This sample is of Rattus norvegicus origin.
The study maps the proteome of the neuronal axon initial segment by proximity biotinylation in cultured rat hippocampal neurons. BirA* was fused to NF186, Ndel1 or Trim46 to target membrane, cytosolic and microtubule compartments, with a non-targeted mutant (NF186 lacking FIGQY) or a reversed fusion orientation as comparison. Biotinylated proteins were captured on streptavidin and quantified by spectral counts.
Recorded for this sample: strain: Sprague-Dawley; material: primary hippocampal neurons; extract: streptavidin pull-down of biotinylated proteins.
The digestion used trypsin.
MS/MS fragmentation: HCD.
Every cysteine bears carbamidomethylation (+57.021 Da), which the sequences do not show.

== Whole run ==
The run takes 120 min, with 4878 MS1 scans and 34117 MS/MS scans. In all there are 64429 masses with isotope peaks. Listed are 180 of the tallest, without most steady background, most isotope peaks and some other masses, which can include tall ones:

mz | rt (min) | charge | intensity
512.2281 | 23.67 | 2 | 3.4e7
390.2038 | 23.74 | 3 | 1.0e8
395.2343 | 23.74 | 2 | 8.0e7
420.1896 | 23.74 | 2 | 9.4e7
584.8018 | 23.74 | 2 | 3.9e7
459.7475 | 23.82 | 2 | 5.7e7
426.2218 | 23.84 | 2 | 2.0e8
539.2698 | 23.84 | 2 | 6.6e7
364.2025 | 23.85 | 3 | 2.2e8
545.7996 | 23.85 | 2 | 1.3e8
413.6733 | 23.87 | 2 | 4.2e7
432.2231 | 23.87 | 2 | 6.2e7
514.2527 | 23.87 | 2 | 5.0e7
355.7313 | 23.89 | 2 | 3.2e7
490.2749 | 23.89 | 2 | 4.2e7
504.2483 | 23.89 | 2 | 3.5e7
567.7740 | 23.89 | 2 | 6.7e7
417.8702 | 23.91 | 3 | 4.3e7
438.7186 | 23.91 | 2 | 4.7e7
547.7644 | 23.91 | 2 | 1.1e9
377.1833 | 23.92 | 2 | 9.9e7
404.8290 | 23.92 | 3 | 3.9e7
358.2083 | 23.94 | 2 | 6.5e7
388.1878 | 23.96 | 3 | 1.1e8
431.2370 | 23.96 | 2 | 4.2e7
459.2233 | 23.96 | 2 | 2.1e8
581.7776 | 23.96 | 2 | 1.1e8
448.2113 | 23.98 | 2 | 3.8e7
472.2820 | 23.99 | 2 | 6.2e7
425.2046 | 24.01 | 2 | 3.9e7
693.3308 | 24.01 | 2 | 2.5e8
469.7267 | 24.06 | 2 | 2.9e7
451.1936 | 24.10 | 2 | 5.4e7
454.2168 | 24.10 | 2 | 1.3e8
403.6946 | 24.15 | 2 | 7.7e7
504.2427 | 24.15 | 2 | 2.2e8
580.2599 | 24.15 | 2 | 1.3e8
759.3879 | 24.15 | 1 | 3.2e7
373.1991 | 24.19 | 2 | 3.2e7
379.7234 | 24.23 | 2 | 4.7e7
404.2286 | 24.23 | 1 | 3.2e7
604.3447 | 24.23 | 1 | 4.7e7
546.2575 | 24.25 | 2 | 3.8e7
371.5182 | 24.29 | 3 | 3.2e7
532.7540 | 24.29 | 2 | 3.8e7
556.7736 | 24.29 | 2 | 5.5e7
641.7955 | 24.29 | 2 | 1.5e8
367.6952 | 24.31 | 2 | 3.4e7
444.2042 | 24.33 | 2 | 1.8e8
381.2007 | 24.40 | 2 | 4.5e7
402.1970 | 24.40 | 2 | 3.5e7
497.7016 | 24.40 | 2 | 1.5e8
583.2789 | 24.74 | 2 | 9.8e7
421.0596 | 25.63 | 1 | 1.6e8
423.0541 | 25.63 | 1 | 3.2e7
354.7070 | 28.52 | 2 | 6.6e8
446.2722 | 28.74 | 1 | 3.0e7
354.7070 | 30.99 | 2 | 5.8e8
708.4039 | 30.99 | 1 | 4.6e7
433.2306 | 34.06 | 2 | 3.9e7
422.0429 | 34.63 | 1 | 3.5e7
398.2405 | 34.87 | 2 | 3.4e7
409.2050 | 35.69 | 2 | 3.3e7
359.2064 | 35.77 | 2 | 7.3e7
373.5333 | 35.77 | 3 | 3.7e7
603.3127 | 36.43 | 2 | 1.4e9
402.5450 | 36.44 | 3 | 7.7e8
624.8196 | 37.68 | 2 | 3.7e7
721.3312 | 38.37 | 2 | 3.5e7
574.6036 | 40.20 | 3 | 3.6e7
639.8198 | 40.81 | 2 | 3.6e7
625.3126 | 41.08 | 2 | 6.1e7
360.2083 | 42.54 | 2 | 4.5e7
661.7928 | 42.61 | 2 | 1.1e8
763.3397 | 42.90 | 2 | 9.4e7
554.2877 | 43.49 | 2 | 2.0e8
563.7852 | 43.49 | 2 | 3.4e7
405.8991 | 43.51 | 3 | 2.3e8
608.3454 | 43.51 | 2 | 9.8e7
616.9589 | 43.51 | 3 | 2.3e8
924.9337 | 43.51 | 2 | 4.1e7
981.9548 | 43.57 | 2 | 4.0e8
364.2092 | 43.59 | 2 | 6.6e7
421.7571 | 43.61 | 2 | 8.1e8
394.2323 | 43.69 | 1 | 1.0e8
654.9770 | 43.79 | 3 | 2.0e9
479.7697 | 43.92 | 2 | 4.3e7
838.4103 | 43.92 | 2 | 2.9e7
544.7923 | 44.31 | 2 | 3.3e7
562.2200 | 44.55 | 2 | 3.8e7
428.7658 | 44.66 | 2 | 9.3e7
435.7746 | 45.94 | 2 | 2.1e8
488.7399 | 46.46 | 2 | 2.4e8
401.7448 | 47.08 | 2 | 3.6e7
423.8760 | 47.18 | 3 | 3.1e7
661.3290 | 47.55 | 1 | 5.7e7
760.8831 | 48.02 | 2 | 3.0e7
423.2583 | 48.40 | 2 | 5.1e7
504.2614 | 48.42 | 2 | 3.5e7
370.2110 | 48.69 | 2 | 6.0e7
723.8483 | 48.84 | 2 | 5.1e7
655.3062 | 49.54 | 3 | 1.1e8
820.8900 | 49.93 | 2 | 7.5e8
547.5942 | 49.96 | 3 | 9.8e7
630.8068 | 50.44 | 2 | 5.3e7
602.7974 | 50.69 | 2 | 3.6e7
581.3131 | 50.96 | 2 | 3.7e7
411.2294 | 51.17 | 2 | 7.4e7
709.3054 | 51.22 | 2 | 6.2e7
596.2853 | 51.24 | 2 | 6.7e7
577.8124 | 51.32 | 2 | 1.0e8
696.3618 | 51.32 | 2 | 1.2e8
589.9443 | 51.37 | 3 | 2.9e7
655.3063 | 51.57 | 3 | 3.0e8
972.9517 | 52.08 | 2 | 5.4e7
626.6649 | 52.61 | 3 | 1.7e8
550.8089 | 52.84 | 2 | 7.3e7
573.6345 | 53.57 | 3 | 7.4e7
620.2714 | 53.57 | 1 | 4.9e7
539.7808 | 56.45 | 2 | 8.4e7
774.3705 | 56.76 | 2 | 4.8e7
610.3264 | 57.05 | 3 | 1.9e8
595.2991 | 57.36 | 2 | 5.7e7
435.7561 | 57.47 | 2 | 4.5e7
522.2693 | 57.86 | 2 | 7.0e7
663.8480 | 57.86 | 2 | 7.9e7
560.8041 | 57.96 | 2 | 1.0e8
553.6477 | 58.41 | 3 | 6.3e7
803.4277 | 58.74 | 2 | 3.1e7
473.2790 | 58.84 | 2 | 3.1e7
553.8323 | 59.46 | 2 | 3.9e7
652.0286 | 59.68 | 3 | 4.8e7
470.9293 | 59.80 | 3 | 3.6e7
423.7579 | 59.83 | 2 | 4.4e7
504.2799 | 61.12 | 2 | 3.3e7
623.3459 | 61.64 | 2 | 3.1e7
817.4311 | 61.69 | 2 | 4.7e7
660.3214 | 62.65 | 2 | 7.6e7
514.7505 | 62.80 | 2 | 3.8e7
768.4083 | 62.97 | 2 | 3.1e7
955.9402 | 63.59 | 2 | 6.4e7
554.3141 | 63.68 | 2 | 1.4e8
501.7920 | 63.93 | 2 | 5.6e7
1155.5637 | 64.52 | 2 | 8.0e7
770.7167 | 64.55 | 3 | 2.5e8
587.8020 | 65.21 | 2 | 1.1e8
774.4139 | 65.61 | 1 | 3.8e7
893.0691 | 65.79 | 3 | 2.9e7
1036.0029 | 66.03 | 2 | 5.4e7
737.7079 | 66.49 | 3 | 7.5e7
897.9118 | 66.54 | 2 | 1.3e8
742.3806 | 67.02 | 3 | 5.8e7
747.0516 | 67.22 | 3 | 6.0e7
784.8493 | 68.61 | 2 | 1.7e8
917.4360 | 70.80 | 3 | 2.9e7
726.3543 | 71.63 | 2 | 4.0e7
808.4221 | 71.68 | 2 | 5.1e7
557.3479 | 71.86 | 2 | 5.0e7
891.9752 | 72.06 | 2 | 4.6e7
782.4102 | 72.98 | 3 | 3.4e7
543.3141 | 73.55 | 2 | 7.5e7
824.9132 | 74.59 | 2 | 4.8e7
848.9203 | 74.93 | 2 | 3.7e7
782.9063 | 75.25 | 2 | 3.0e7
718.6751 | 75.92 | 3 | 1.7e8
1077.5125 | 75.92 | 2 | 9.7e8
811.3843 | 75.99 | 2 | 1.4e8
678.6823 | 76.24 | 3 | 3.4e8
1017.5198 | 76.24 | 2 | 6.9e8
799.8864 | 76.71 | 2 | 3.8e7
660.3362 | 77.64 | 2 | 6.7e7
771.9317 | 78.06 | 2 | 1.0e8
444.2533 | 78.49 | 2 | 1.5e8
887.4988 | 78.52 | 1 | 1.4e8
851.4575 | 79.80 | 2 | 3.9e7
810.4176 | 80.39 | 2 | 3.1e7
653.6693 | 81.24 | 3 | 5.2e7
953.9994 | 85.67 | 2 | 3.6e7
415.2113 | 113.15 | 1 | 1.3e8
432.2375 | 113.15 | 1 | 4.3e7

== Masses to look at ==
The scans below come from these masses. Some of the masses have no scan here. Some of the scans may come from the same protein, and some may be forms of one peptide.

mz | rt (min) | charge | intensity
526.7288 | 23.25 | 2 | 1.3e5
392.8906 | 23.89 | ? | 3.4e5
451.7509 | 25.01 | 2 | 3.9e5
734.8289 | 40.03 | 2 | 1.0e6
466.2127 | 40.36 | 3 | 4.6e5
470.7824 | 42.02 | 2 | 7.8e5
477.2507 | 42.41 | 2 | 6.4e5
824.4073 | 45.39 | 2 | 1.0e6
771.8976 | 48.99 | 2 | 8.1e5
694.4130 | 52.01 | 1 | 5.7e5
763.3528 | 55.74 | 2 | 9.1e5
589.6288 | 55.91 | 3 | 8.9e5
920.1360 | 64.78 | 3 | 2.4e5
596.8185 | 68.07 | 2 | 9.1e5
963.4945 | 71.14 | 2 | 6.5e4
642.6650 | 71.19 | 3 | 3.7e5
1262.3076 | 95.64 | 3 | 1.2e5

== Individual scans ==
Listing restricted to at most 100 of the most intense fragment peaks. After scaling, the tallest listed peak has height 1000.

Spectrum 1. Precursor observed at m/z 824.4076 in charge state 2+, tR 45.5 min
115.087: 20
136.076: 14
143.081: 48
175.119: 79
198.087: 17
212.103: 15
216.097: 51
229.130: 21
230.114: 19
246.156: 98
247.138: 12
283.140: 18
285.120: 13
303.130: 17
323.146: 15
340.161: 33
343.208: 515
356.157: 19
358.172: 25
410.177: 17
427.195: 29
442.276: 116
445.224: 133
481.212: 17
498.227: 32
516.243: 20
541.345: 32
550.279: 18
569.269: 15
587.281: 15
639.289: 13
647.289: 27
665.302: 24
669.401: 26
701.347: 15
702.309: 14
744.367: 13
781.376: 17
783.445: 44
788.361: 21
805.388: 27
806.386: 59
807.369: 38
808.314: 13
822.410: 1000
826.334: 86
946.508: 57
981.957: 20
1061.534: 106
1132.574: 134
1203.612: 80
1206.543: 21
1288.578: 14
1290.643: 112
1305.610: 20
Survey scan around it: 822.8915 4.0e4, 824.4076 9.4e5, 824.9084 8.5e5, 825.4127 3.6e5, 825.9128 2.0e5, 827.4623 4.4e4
Likeliest peptide: AASQSAADYNQVVPAR
ID confidence: confident, 99%
Runners-up: none
Peak annotations: 115.087 (a2); 136.076 (Imm-Y); 143.081 (b2); 175.119 (y1); 198.087 (internal SQ-H2O); 212.103 (b3-H2O); 216.097 (internal SQ); 229.130 (y2-NH3); 230.114 (b3); 246.156 (y2); 285.120 (internal SQS-H2O); 303.130 (internal SQS); 340.161 (b4-H2O); 343.208 (y3); 358.172 (b4); 427.195 (b5-H2O); 442.276 (y4); 498.227 (b6-H2O); 516.243 (b6); 541.345 (y5); 569.269 (b7-H2O); 587.281 (b7); 669.401 (y6); 701.347 (y13-NH3^2); 702.309 (b8); 744.367 (y14-H2O^2); 783.445 (y7); 946.508 (y8); 1061.534 (y9); 1132.574 (y10); 1203.612 (y11); 1206.543 (b12); 1288.578 (b13-NH3); 1290.643 (y12); 1305.610 (b13)

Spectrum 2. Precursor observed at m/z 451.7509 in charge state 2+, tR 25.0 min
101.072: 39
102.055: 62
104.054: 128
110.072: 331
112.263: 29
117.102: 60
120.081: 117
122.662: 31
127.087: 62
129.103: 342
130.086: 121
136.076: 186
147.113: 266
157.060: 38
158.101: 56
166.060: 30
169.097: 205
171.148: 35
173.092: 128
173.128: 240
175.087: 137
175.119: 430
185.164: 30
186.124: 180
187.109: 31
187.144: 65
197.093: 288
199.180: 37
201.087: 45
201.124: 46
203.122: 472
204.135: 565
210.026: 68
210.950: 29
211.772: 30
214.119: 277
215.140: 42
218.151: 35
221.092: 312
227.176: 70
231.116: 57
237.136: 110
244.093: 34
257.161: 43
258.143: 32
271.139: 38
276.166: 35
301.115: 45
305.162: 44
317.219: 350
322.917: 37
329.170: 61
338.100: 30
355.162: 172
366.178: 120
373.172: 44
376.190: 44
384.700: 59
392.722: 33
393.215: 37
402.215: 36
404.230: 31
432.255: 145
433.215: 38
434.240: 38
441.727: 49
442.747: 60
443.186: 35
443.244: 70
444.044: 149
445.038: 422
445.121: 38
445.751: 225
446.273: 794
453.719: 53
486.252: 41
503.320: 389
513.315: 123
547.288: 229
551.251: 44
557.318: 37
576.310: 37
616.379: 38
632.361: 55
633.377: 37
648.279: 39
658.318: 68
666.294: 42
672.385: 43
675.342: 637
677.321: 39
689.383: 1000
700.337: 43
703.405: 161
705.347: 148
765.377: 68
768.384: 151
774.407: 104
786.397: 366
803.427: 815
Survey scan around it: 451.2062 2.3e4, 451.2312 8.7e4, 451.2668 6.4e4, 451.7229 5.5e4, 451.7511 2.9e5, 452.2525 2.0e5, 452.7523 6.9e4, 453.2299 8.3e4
Likeliest peptide: VNGESVIGK
ID confidence: confident, 99%
Runners-up: none
Peak annotations: 102.055 (Imm-E); 129.103 (y1-H2O); 130.086 (y1-NH3); 147.113 (y1); 186.124 (a2); 187.109 (y2-NH3); 197.093 (b2-NH3); 204.135 (y2); 214.119 (b2); 271.139 (b3); 301.115 (internal NGE); 317.219 (y3); 373.172 (internal GESV); 393.215 (y8-H2O^2); 402.215 (y8^2); 442.747 (precursor-H2O^2); 503.320 (y5); 632.361 (y6); 689.383 (y7); 786.397 (y8-NH3); 803.427 (y8)

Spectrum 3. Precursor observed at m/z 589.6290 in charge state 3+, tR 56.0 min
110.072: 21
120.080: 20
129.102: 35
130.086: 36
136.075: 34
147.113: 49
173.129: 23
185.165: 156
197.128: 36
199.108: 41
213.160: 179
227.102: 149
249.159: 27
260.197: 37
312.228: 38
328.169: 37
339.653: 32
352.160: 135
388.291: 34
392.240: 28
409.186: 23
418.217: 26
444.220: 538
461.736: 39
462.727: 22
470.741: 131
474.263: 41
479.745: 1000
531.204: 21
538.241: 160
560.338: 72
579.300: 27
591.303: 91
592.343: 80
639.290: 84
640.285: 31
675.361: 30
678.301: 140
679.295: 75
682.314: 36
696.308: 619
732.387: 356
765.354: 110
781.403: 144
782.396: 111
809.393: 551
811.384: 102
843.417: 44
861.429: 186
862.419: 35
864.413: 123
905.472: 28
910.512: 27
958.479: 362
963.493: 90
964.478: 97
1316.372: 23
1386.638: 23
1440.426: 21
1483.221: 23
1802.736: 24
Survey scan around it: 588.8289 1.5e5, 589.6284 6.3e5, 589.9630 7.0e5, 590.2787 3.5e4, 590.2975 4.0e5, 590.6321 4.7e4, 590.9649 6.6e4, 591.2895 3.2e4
Likeliest peptide: (ac)-ATHWTGLPEGDGDKLK
ID confidence: confident, 99%
Runners-up: none
Peak annotations: 110.072 (Imm-H); 129.102 (y1-H2O); 130.086 (y1-NH3); 147.113 (y1); 199.108 (internal PE-CO); 227.102 (internal PE); 260.197 (y2); 339.653 (b6-H2O^2); 352.160 (b3); 388.291 (y3); 470.741 (y9-H2O^2); 479.745 (y9^2); 538.241 (b4); 560.338 (y5); 639.290 (b5); 675.361 (y6); 678.301 (b6-H2O); 696.308 (b6); 732.387 (y7); 809.393 (b7); 843.417 (y8-H2O); 861.429 (y8); 958.479 (y9)

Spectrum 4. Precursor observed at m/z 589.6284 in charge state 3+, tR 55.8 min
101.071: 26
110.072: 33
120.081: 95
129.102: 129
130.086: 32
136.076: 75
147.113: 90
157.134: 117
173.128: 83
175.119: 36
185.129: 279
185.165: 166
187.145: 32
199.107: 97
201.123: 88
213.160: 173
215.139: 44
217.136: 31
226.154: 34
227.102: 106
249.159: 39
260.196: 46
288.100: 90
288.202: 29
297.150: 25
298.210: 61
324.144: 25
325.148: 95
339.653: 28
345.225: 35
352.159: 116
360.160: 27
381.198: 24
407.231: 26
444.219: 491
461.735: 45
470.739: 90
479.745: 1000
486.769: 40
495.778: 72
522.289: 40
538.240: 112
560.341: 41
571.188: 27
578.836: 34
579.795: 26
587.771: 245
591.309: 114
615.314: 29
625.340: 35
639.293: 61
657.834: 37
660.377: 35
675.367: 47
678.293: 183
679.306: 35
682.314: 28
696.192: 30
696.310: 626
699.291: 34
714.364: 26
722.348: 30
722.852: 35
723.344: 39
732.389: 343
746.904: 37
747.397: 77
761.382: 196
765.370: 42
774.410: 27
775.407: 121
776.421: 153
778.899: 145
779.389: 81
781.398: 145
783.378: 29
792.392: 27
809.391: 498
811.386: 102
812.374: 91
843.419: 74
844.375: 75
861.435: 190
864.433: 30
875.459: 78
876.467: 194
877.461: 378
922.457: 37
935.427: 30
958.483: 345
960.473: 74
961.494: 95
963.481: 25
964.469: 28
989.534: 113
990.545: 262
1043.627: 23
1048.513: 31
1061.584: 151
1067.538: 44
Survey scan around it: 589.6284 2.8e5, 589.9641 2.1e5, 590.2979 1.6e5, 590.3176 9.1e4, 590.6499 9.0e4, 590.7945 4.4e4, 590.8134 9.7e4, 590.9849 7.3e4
The same precursor as scan 3 and at about the same time. Shared peaks include scan 3's y1, y2, y5, y6, y7, y8, y9 and y9^2.
Likeliest peptide: (ac)-ATHWTGLPEGDGDKLK
ID confidence: confident, 99%
Runners-up: none
Peak annotations: 110.072 (Imm-H); 129.102 (y1-H2O); 130.086 (y1-NH3); 147.113 (y1); 260.196 (y2); 339.653 (b6-H2O^2); 352.159 (b3); 470.739 (y9-H2O^2); 479.745 (y9^2); 538.240 (b4); 560.341 (y5); 639.293 (b5); 675.367 (y6); 678.293 (b6-H2O); 696.310 (b6); 732.389 (y7); 781.398 (a7); 809.391 (b7); 843.419 (y8-H2O); 861.435 (y8); 958.483 (y9)

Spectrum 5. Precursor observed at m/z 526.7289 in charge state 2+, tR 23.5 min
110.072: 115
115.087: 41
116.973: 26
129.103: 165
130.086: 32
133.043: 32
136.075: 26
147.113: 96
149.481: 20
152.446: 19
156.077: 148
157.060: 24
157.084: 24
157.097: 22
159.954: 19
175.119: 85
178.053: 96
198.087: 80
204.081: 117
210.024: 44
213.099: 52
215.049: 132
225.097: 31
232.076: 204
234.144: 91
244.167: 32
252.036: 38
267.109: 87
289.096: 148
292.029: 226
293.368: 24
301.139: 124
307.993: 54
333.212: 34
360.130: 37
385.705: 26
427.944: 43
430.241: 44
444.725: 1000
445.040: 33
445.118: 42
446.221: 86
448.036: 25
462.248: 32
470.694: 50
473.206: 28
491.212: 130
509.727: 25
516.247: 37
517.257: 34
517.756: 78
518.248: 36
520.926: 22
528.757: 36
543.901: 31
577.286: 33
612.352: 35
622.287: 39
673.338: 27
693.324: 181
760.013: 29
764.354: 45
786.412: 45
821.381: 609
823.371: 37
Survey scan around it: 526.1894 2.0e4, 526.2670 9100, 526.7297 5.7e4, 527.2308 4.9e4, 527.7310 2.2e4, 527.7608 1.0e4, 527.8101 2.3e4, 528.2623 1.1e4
Likeliest peptide: ACGAACEVSK
ID confidence: confident, 99%
Runners-up: none
Peak annotations: 129.103 (y1-H2O); 130.086 (y1-NH3); 133.043 (Imm-C(cam)); 147.113 (y1); 204.081 (a2); 232.076 (b2); 234.144 (y2); 289.096 (b3); 333.212 (y3); 360.130 (b4); 462.248 (y4); 491.212 (y9^2); 622.287 (y5); 693.324 (y6); 764.354 (y7); 821.381 (y8)

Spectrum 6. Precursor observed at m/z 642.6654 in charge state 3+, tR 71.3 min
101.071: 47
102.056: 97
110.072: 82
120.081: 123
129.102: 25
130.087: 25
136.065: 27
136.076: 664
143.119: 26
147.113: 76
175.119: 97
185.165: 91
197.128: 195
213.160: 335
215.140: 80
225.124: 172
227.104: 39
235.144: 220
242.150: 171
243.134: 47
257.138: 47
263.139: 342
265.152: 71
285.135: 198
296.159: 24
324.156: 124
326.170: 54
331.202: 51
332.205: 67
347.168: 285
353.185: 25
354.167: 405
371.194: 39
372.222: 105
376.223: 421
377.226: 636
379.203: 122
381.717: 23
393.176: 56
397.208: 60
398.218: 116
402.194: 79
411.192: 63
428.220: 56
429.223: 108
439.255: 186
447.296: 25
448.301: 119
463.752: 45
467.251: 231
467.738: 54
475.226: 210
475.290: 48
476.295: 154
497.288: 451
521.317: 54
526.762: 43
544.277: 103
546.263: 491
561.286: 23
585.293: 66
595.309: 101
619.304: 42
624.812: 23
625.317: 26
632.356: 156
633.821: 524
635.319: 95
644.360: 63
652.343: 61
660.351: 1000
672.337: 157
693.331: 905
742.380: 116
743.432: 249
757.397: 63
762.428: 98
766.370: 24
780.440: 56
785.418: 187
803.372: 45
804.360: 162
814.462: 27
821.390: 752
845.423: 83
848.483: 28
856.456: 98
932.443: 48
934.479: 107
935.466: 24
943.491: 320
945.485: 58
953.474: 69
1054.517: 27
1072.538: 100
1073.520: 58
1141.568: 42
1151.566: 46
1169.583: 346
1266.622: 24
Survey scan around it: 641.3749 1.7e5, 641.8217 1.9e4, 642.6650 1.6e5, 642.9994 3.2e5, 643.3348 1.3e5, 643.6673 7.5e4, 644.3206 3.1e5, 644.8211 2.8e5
Likeliest peptide: HFIVYPPESAIQFSYK
ID confidence: confident, 99%
Runners-up: none
Peak annotations: 101.071 (Imm-Q); 102.056 (Imm-E); 110.072 (Imm-H); 120.081 (Imm-F); 129.102 (y1-H2O); 130.087 (y1-NH3); 136.076 (Imm-Y); 147.113 (y1); 257.138 (a2); 285.135 (b2); 324.156 (internal PPE); 376.223 (internal IVY); 379.203 (b6^2); 397.208 (y3); 398.218 (b3); 497.288 (b4); 526.762 (b9-H2O^2); 544.277 (y4); 585.293 (y10^2); 595.309 (internal PPESAI); 624.812 (y11-H2O^2); 625.317 (y11-H2O^2 iso1); 632.356 (a5); 633.821 (y11^2); 660.351 (b5); 672.337 (y5); 757.397 (b6); 785.418 (y6); 856.456 (y7); 943.491 (y8); 1054.517 (y9-H2O); 1072.538 (y9); 1141.568 (b10); 1151.566 (y10-H2O); 1169.583 (y10)

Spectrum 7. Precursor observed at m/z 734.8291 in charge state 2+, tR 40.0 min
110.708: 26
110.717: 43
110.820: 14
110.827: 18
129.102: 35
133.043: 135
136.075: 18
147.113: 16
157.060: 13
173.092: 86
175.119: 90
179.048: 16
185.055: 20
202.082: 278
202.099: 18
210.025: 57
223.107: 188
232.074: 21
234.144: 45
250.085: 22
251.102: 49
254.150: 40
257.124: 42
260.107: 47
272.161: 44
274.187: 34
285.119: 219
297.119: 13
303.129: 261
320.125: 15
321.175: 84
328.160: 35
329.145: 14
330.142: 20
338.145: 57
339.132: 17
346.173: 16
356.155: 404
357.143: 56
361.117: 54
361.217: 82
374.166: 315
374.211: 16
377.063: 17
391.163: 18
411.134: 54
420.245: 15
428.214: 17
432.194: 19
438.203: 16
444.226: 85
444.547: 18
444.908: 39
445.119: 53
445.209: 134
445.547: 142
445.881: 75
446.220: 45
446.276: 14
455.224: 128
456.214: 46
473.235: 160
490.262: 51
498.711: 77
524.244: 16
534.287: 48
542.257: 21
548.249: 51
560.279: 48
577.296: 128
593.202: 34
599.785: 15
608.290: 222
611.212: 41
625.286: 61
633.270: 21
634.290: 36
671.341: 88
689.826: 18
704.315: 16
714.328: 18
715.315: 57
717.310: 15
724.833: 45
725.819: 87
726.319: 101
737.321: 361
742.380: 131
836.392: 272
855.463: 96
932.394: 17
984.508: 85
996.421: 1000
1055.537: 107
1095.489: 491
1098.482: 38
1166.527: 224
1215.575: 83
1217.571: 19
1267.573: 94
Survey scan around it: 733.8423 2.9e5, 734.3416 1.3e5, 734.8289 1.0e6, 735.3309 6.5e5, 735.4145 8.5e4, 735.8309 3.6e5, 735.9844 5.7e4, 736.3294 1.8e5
Likeliest peptide: SNTAVCVCSESVR
ID confidence: confident, 99%
Runners-up: none
Peak annotations: 133.043 (Imm-C(cam)); 173.092 (internal TA); 175.119 (y1); 185.055 (b2-NH3); 202.082 (b2); 254.150 (internal TAV-H2O); 260.107 (internal VC); 272.161 (internal TAV); 274.187 (y2); 285.119 (b3-H2O); 303.129 (b3); 346.173 (a4); 356.155 (b4-H2O); 357.143 (b4-NH3); 361.217 (y3); 374.166 (b4); 432.194 (internal TAVC); 455.224 (b5-H2O); 473.235 (b5); 490.262 (y4); 498.711 (y8^2); 548.249 (y9^2); 577.296 (y5); 625.286 (y11-H2O^2); 633.270 (b6); 634.290 (y11^2); 714.328 (b7-H2O); 725.819 (precursor-H2O^2); 726.319 (precursor-NH3^2); 737.321 (y6); 836.392 (y7); 996.421 (y8); 1095.489 (y9); 1166.527 (y10); 1267.573 (y11)
Probable second peptide in the scan: SYCAEIAHNVSSK, 2+, precursor 733.34. Ions: 147.113 (y1); 234.144 (y2); 251.102 (b2); 321.175 (y3); 411.134 (b3); 420.245 (y4); 534.287 (y5); 611.212 (b5); 671.341 (y6); 742.380 (y7); 855.463 (y8); 932.394 (b8); 984.508 (y9); 1215.575 (y11)

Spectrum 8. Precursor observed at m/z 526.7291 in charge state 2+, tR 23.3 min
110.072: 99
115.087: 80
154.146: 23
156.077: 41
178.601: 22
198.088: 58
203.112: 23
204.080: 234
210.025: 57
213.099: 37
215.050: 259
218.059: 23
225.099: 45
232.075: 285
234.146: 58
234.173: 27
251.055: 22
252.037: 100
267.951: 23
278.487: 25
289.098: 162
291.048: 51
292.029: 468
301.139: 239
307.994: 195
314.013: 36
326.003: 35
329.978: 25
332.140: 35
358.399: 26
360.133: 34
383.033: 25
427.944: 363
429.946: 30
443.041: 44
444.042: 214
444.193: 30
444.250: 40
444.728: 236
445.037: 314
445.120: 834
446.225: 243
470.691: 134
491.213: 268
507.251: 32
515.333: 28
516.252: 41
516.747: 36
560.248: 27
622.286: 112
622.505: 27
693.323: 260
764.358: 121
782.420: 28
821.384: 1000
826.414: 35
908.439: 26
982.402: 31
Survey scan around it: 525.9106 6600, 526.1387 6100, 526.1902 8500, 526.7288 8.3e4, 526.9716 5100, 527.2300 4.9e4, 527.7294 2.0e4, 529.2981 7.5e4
Same precursor as scan 5 and at about the same time. Recurring here: that scan's b3, b4, y2, y5, y6, y7, y8 and y9^2.
Likeliest peptide: ACGAACEVSK
ID confidence: confident, 99%
Runners-up: none
Peak annotations: 204.080 (a2); 232.075 (b2); 234.146 (y2); 289.098 (b3); 332.140 (a4); 360.133 (b4); 444.250 (y4-H2O); 491.213 (y9^2); 622.286 (y5); 693.323 (y6); 764.358 (y7); 821.384 (y8)

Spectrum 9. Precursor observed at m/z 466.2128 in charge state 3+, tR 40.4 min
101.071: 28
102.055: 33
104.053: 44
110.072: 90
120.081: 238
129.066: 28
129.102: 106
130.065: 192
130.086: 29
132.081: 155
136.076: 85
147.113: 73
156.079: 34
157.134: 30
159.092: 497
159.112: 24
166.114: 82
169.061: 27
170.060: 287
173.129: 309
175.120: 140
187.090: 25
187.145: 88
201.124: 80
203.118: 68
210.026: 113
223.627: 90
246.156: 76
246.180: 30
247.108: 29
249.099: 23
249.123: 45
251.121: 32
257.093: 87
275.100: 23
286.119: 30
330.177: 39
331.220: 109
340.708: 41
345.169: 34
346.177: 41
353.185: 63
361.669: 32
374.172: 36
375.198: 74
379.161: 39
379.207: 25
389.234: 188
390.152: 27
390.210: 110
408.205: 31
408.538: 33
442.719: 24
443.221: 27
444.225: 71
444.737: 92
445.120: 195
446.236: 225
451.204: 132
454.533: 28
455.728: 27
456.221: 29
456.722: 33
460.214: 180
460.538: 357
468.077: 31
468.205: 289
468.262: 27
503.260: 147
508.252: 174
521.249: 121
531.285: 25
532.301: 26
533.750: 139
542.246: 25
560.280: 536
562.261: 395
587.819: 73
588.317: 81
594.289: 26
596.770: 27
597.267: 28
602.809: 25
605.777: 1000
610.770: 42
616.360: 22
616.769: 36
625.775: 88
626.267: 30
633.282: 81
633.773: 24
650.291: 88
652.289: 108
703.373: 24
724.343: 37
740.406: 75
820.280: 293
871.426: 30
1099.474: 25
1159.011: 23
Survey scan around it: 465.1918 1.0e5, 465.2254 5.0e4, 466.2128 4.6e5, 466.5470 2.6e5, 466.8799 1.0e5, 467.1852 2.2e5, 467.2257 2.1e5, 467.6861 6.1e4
Likeliest peptide: WSGFTEQDDRR
ID confidence: confident, 99%
Runners-up: none
Peak annotations: 101.071 (Imm-Q); 102.055 (Imm-E); 120.081 (Imm-F); 159.092 (Imm-W); 166.114 (y2^2); 175.120 (y1); 223.627 (y3^2); 331.220 (y2); 345.169 (y5^2); 460.214 (y7^2); 460.538 (precursor-NH3^3); 533.750 (y8^2); 562.261 (y9^2); 596.770 (y10-H2O^2); 597.267 (y10-NH3^2); 605.777 (y10^2)

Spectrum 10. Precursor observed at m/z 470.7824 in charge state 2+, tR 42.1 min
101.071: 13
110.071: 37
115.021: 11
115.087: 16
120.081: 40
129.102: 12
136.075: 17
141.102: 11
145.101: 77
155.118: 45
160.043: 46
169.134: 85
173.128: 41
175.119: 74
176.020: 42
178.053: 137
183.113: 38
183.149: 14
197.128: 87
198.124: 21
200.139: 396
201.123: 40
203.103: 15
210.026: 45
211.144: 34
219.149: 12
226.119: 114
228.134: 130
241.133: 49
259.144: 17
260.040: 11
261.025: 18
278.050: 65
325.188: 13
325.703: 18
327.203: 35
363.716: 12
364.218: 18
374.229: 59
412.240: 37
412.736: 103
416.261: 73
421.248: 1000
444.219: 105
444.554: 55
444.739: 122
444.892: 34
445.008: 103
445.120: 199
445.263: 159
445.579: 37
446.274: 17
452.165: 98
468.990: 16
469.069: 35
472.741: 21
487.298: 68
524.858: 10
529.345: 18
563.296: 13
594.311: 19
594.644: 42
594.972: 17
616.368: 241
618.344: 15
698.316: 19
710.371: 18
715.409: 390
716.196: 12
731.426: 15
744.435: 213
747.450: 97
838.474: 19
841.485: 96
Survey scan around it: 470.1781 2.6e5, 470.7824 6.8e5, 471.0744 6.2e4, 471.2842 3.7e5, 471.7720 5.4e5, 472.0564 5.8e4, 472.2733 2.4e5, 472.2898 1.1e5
Likeliest peptide: VPQSIQIR
ID confidence: confident, 99%
Runners-up: none
Peak annotations: 101.071 (Imm-Q); 169.134 (a2); 175.119 (y1); 197.128 (b2); 325.188 (b3); 363.716 (y6-H2O^2); 412.240 (y7-H2O^2); 412.736 (y7-NH3^2); 416.261 (y3); 421.248 (y7^2); 529.345 (y4); 744.435 (y6); 841.485 (y7)

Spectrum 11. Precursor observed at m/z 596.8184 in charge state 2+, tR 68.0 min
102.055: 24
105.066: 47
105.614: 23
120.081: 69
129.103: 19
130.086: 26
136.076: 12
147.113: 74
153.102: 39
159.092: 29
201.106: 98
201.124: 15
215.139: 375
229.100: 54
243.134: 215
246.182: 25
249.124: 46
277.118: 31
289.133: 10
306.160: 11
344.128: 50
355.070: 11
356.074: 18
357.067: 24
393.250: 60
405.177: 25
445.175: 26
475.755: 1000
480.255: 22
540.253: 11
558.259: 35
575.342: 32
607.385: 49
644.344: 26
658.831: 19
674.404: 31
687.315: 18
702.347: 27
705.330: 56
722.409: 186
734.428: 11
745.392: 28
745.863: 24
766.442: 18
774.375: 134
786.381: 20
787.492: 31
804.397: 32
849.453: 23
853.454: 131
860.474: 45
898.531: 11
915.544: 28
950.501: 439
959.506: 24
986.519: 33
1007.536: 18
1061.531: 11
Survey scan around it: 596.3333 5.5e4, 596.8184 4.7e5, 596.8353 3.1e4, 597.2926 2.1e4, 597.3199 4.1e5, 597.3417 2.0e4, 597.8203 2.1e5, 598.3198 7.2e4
Likeliest peptide: LEPMDTIFVK
ID confidence: confident, 99%
Runners-up: none
Peak annotations: 102.055 (Imm-E); 120.081 (Imm-F); 129.103 (y1-H2O); 130.086 (y1-NH3); 147.113 (y1); 201.106 (internal PM-CO); 215.139 (a2); 229.100 (internal PM); 243.134 (b2); 246.182 (y2); 344.128 (internal PMD); 393.250 (y3); 445.175 (internal PMDT); 475.755 (y8^2); 558.259 (internal PMDTI); 607.385 (y5); 705.330 (internal PMDTIF); 722.409 (y6); 853.454 (y7); 950.501 (y8); 1061.531 (y9-H2O)

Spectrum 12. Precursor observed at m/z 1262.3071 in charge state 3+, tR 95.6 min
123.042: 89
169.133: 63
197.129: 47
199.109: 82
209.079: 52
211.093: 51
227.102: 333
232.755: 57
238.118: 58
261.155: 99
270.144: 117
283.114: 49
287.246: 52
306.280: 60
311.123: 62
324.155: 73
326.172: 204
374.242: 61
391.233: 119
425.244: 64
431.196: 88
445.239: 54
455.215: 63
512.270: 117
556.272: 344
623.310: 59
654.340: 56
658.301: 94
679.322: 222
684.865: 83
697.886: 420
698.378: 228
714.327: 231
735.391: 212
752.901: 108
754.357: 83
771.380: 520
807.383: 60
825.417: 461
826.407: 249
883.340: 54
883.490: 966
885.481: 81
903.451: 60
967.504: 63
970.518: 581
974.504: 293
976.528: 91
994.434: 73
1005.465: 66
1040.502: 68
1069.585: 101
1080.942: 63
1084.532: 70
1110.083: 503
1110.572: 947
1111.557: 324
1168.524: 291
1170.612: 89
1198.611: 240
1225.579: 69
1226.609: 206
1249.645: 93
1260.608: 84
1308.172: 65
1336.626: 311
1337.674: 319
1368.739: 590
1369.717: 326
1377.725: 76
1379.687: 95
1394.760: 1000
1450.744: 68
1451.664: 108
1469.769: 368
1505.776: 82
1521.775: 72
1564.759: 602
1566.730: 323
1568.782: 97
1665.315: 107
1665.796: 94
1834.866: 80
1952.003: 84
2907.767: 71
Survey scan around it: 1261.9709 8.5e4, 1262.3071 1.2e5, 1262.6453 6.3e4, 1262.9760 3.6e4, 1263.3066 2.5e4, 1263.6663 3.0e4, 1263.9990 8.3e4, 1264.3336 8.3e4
Likeliest peptide: DIPEPPPVCYPWLPATPSATAQPVEVSPPDSLLNK selected as M+2
ID confidence: probable, 90%
Runners-up: none
Peak annotations: 261.155 (y2); 270.144 (internal PAT); 324.155 (internal PEP); 326.172 (b3); 374.242 (y3); 391.233 (internal PPPV); 455.215 (b4); 512.270 (internal PVEVS); 556.272 (internal PSATAQ); 697.886 (y13^2); 714.327 (internal PPPVCY); 752.901 (y14-H2O^2); 883.490 (y8); 970.518 (y9); 1005.465 (b9); 1069.585 (y10); 1110.083 (y22^2); 1168.524 (b10); 1198.611 (y11); 1308.172 (y25^2); 1377.725 (y13-NH3); 1394.760 (y13); 1451.664 (b12); 1505.776 (y14-NH3); 1564.759 (b13)

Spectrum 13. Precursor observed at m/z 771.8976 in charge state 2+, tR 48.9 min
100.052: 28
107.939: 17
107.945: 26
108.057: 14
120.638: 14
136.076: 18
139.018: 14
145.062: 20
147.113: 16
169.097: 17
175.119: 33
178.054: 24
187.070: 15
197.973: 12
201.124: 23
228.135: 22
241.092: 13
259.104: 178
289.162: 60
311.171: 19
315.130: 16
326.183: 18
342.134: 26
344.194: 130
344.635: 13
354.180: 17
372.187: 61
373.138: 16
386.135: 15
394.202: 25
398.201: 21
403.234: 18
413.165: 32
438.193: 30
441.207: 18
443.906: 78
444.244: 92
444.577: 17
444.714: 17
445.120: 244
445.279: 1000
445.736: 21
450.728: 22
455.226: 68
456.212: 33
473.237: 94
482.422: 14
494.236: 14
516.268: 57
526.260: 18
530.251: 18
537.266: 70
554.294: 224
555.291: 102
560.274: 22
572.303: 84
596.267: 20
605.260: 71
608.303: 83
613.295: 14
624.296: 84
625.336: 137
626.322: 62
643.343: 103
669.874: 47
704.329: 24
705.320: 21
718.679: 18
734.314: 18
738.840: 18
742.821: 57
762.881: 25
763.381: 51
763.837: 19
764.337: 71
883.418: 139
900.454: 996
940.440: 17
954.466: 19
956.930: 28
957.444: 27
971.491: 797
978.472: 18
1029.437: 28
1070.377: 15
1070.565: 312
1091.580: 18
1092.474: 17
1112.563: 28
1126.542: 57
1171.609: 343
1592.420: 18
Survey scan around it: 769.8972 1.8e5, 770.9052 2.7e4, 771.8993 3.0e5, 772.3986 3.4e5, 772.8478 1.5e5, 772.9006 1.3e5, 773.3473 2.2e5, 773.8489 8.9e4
Likeliest peptide: GSNLTVAPVVNSDNR
ID confidence: confident, 99%
Runners-up: none
Peak annotations: 145.062 (b2); 169.097 (internal AP); 175.119 (y1); 201.124 (internal TV); 228.135 (internal NL); 241.092 (b3-H2O); 259.104 (b3); 289.162 (y2); 344.194 (a4); 354.180 (b4-H2O); 372.187 (b4); 450.728 (y8^2); 455.226 (b5-H2O); 456.212 (b5-NH3); 473.237 (b5); 554.294 (b6-H2O); 572.303 (b6); 605.260 (y5); 625.336 (b7-H2O); 626.322 (b7-NH3); 643.343 (b7); 704.329 (y6); 762.881 (precursor-H2O^2); 763.381 (precursor-NH3^2); 883.418 (y8-NH3); 900.454 (y8); 954.466 (y9-NH3); 971.491 (y9); 1070.565 (y10); 1171.609 (y11)

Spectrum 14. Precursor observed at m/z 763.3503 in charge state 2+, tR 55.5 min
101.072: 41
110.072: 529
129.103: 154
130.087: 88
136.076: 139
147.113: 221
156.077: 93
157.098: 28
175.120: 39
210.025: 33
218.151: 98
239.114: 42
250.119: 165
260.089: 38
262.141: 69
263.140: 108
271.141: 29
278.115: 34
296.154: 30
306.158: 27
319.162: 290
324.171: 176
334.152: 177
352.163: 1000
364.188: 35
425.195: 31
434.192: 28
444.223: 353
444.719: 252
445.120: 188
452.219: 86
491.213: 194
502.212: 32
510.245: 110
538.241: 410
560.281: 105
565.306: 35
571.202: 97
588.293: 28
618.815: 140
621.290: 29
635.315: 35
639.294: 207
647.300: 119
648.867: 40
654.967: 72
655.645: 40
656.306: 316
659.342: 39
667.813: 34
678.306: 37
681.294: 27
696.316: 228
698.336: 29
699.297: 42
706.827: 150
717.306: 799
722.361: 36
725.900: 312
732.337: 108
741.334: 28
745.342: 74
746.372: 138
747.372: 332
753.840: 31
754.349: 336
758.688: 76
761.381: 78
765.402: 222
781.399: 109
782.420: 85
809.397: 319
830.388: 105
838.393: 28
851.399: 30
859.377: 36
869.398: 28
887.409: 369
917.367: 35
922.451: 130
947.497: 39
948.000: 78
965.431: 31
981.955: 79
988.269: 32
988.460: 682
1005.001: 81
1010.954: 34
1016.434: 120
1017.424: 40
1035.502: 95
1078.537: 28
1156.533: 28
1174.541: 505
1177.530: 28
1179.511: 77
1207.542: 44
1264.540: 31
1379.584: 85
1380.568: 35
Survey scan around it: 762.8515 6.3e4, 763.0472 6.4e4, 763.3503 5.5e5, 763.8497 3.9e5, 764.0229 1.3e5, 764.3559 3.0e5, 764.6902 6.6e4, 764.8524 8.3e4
Relative to scan 4, this peptide measures about 241.18 Da lighter. The peaks in common include that scan's b3, b4, b5, b6, b7 and y1. Shifted by that mass: that scan's y5 to 319.162 (y3 here), y6 to 434.192 (y4 here), y7 to 491.213 (y5 here), y9 to 717.306 (y7 here).
Likeliest peptide: (ac)-ATHWTGLPEGDGDK
ID confidence: confident, 99%
Runners-up: none
Peak annotations: 110.072 (Imm-H); 129.103 (y1-H2O); 130.087 (y1-NH3); 147.113 (y1); 239.114 (internal TH); 262.141 (y2); 319.162 (y3); 324.171 (a3); 334.152 (b3-H2O); 352.163 (b3); 425.195 (internal THW); 434.192 (y4); 444.719 (b8-H2O^2); 491.213 (y5); 510.245 (a4); 538.241 (b4); 571.202 (internal PEGDGD); 639.294 (b5); 647.300 (y12-H2O^2); 656.306 (y12^2); 678.306 (b6-H2O); 681.294 (b13-H2O^2); 696.316 (b6); 699.297 (y7-H2O); 706.827 (y13^2); 717.306 (y7); 754.349 (precursor-H2O^2); 781.399 (a7); 809.397 (b7); 830.388 (y8); 869.398 (y9-H2O); 887.409 (y9); 988.460 (y10); 1035.502 (b9); 1156.533 (y11-H2O); 1174.541 (y11); 1207.542 (b11); 1379.584 (b13)

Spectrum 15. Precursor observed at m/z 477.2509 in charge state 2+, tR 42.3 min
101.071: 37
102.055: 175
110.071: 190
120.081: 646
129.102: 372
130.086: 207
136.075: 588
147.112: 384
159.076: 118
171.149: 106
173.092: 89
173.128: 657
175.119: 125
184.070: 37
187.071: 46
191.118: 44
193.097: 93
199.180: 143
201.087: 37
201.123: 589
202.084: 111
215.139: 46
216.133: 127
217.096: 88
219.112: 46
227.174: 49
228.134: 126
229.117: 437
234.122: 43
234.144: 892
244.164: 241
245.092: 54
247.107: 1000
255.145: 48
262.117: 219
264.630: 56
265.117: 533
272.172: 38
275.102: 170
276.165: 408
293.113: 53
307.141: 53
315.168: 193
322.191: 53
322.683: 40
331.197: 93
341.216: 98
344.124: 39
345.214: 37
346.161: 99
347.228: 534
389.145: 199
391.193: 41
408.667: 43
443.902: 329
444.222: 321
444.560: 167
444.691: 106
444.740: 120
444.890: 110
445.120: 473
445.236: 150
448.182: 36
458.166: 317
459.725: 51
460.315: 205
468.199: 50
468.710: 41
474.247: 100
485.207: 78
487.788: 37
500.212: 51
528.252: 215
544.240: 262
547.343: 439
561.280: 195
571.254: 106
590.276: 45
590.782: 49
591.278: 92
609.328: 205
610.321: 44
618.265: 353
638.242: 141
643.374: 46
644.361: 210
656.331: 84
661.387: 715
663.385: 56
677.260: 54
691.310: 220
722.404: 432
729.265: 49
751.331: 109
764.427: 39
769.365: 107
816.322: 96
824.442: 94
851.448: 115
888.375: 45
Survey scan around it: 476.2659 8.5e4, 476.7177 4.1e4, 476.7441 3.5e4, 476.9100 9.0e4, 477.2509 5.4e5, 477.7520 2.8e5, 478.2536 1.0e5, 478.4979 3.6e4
Likeliest peptide: EYNSLLSK
ID confidence: confident, 99%
Runners-up: none
Peak annotations: 102.055 (a1); 129.102 (y1-H2O); 130.086 (y1-NH3); 136.075 (Imm-Y); 147.112 (y1); 216.133 (y2-H2O); 234.144 (y2); 265.117 (a2); 275.102 (b2-H2O); 293.113 (b2); 315.168 (internal NSL); 322.191 (y6-H2O^2); 322.683 (y6-NH3^2); 331.197 (y6^2); 347.228 (y3); 389.145 (b3-H2O); 460.315 (y4); 547.343 (y5); 643.374 (y6-H2O); 644.361 (y6-NH3); 661.387 (y6); 824.442 (y7)

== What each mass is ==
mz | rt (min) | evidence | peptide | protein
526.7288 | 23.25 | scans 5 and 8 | ACGAACEVSK | Arhgap21
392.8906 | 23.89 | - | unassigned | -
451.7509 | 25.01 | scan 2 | VNGESVIGK | Arhgap21
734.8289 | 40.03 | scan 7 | SNTAVCVCSESVR | Arhgap21
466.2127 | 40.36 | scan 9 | WSGFTEQDDRR | Arhgap21
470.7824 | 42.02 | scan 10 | VPQSIQIR | Arhgap21
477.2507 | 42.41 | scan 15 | EYNSLLSK | a variant or close relative of Arhgap21
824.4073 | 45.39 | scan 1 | AASQSAADYNQVVPAR | Arhgap21
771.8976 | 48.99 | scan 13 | GSNLTVAPVVNSDNR | Arhgap21
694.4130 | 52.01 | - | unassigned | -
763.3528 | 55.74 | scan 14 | (ac)-ATHWTGLPEGDGDK | Arhgap21
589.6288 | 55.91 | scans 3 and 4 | (ac)-ATHWTGLPEGDGDKLK | Arhgap21
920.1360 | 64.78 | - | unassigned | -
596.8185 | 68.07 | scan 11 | LEPMDTIFVK | Arhgap21
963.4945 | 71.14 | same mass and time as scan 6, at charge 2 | HFIVYPPESAIQFSYK | Arhgap21
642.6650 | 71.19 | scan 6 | HFIVYPPESAIQFSYK | Arhgap21
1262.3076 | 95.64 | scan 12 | DIPEPPPVCYPWLPATPSATAQPVEVSPPDSLLNK selected as M+2 | Arhgap21

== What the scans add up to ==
- Scans 1, 2, 3, 4, 5, 6, 7, 8, 9, 10, 11, 12, 13, 14 and 15: 13 peptides of Rho GTPase-activating protein 21 (Arhgap21, A0A8I6GDA1) or of its close relatives.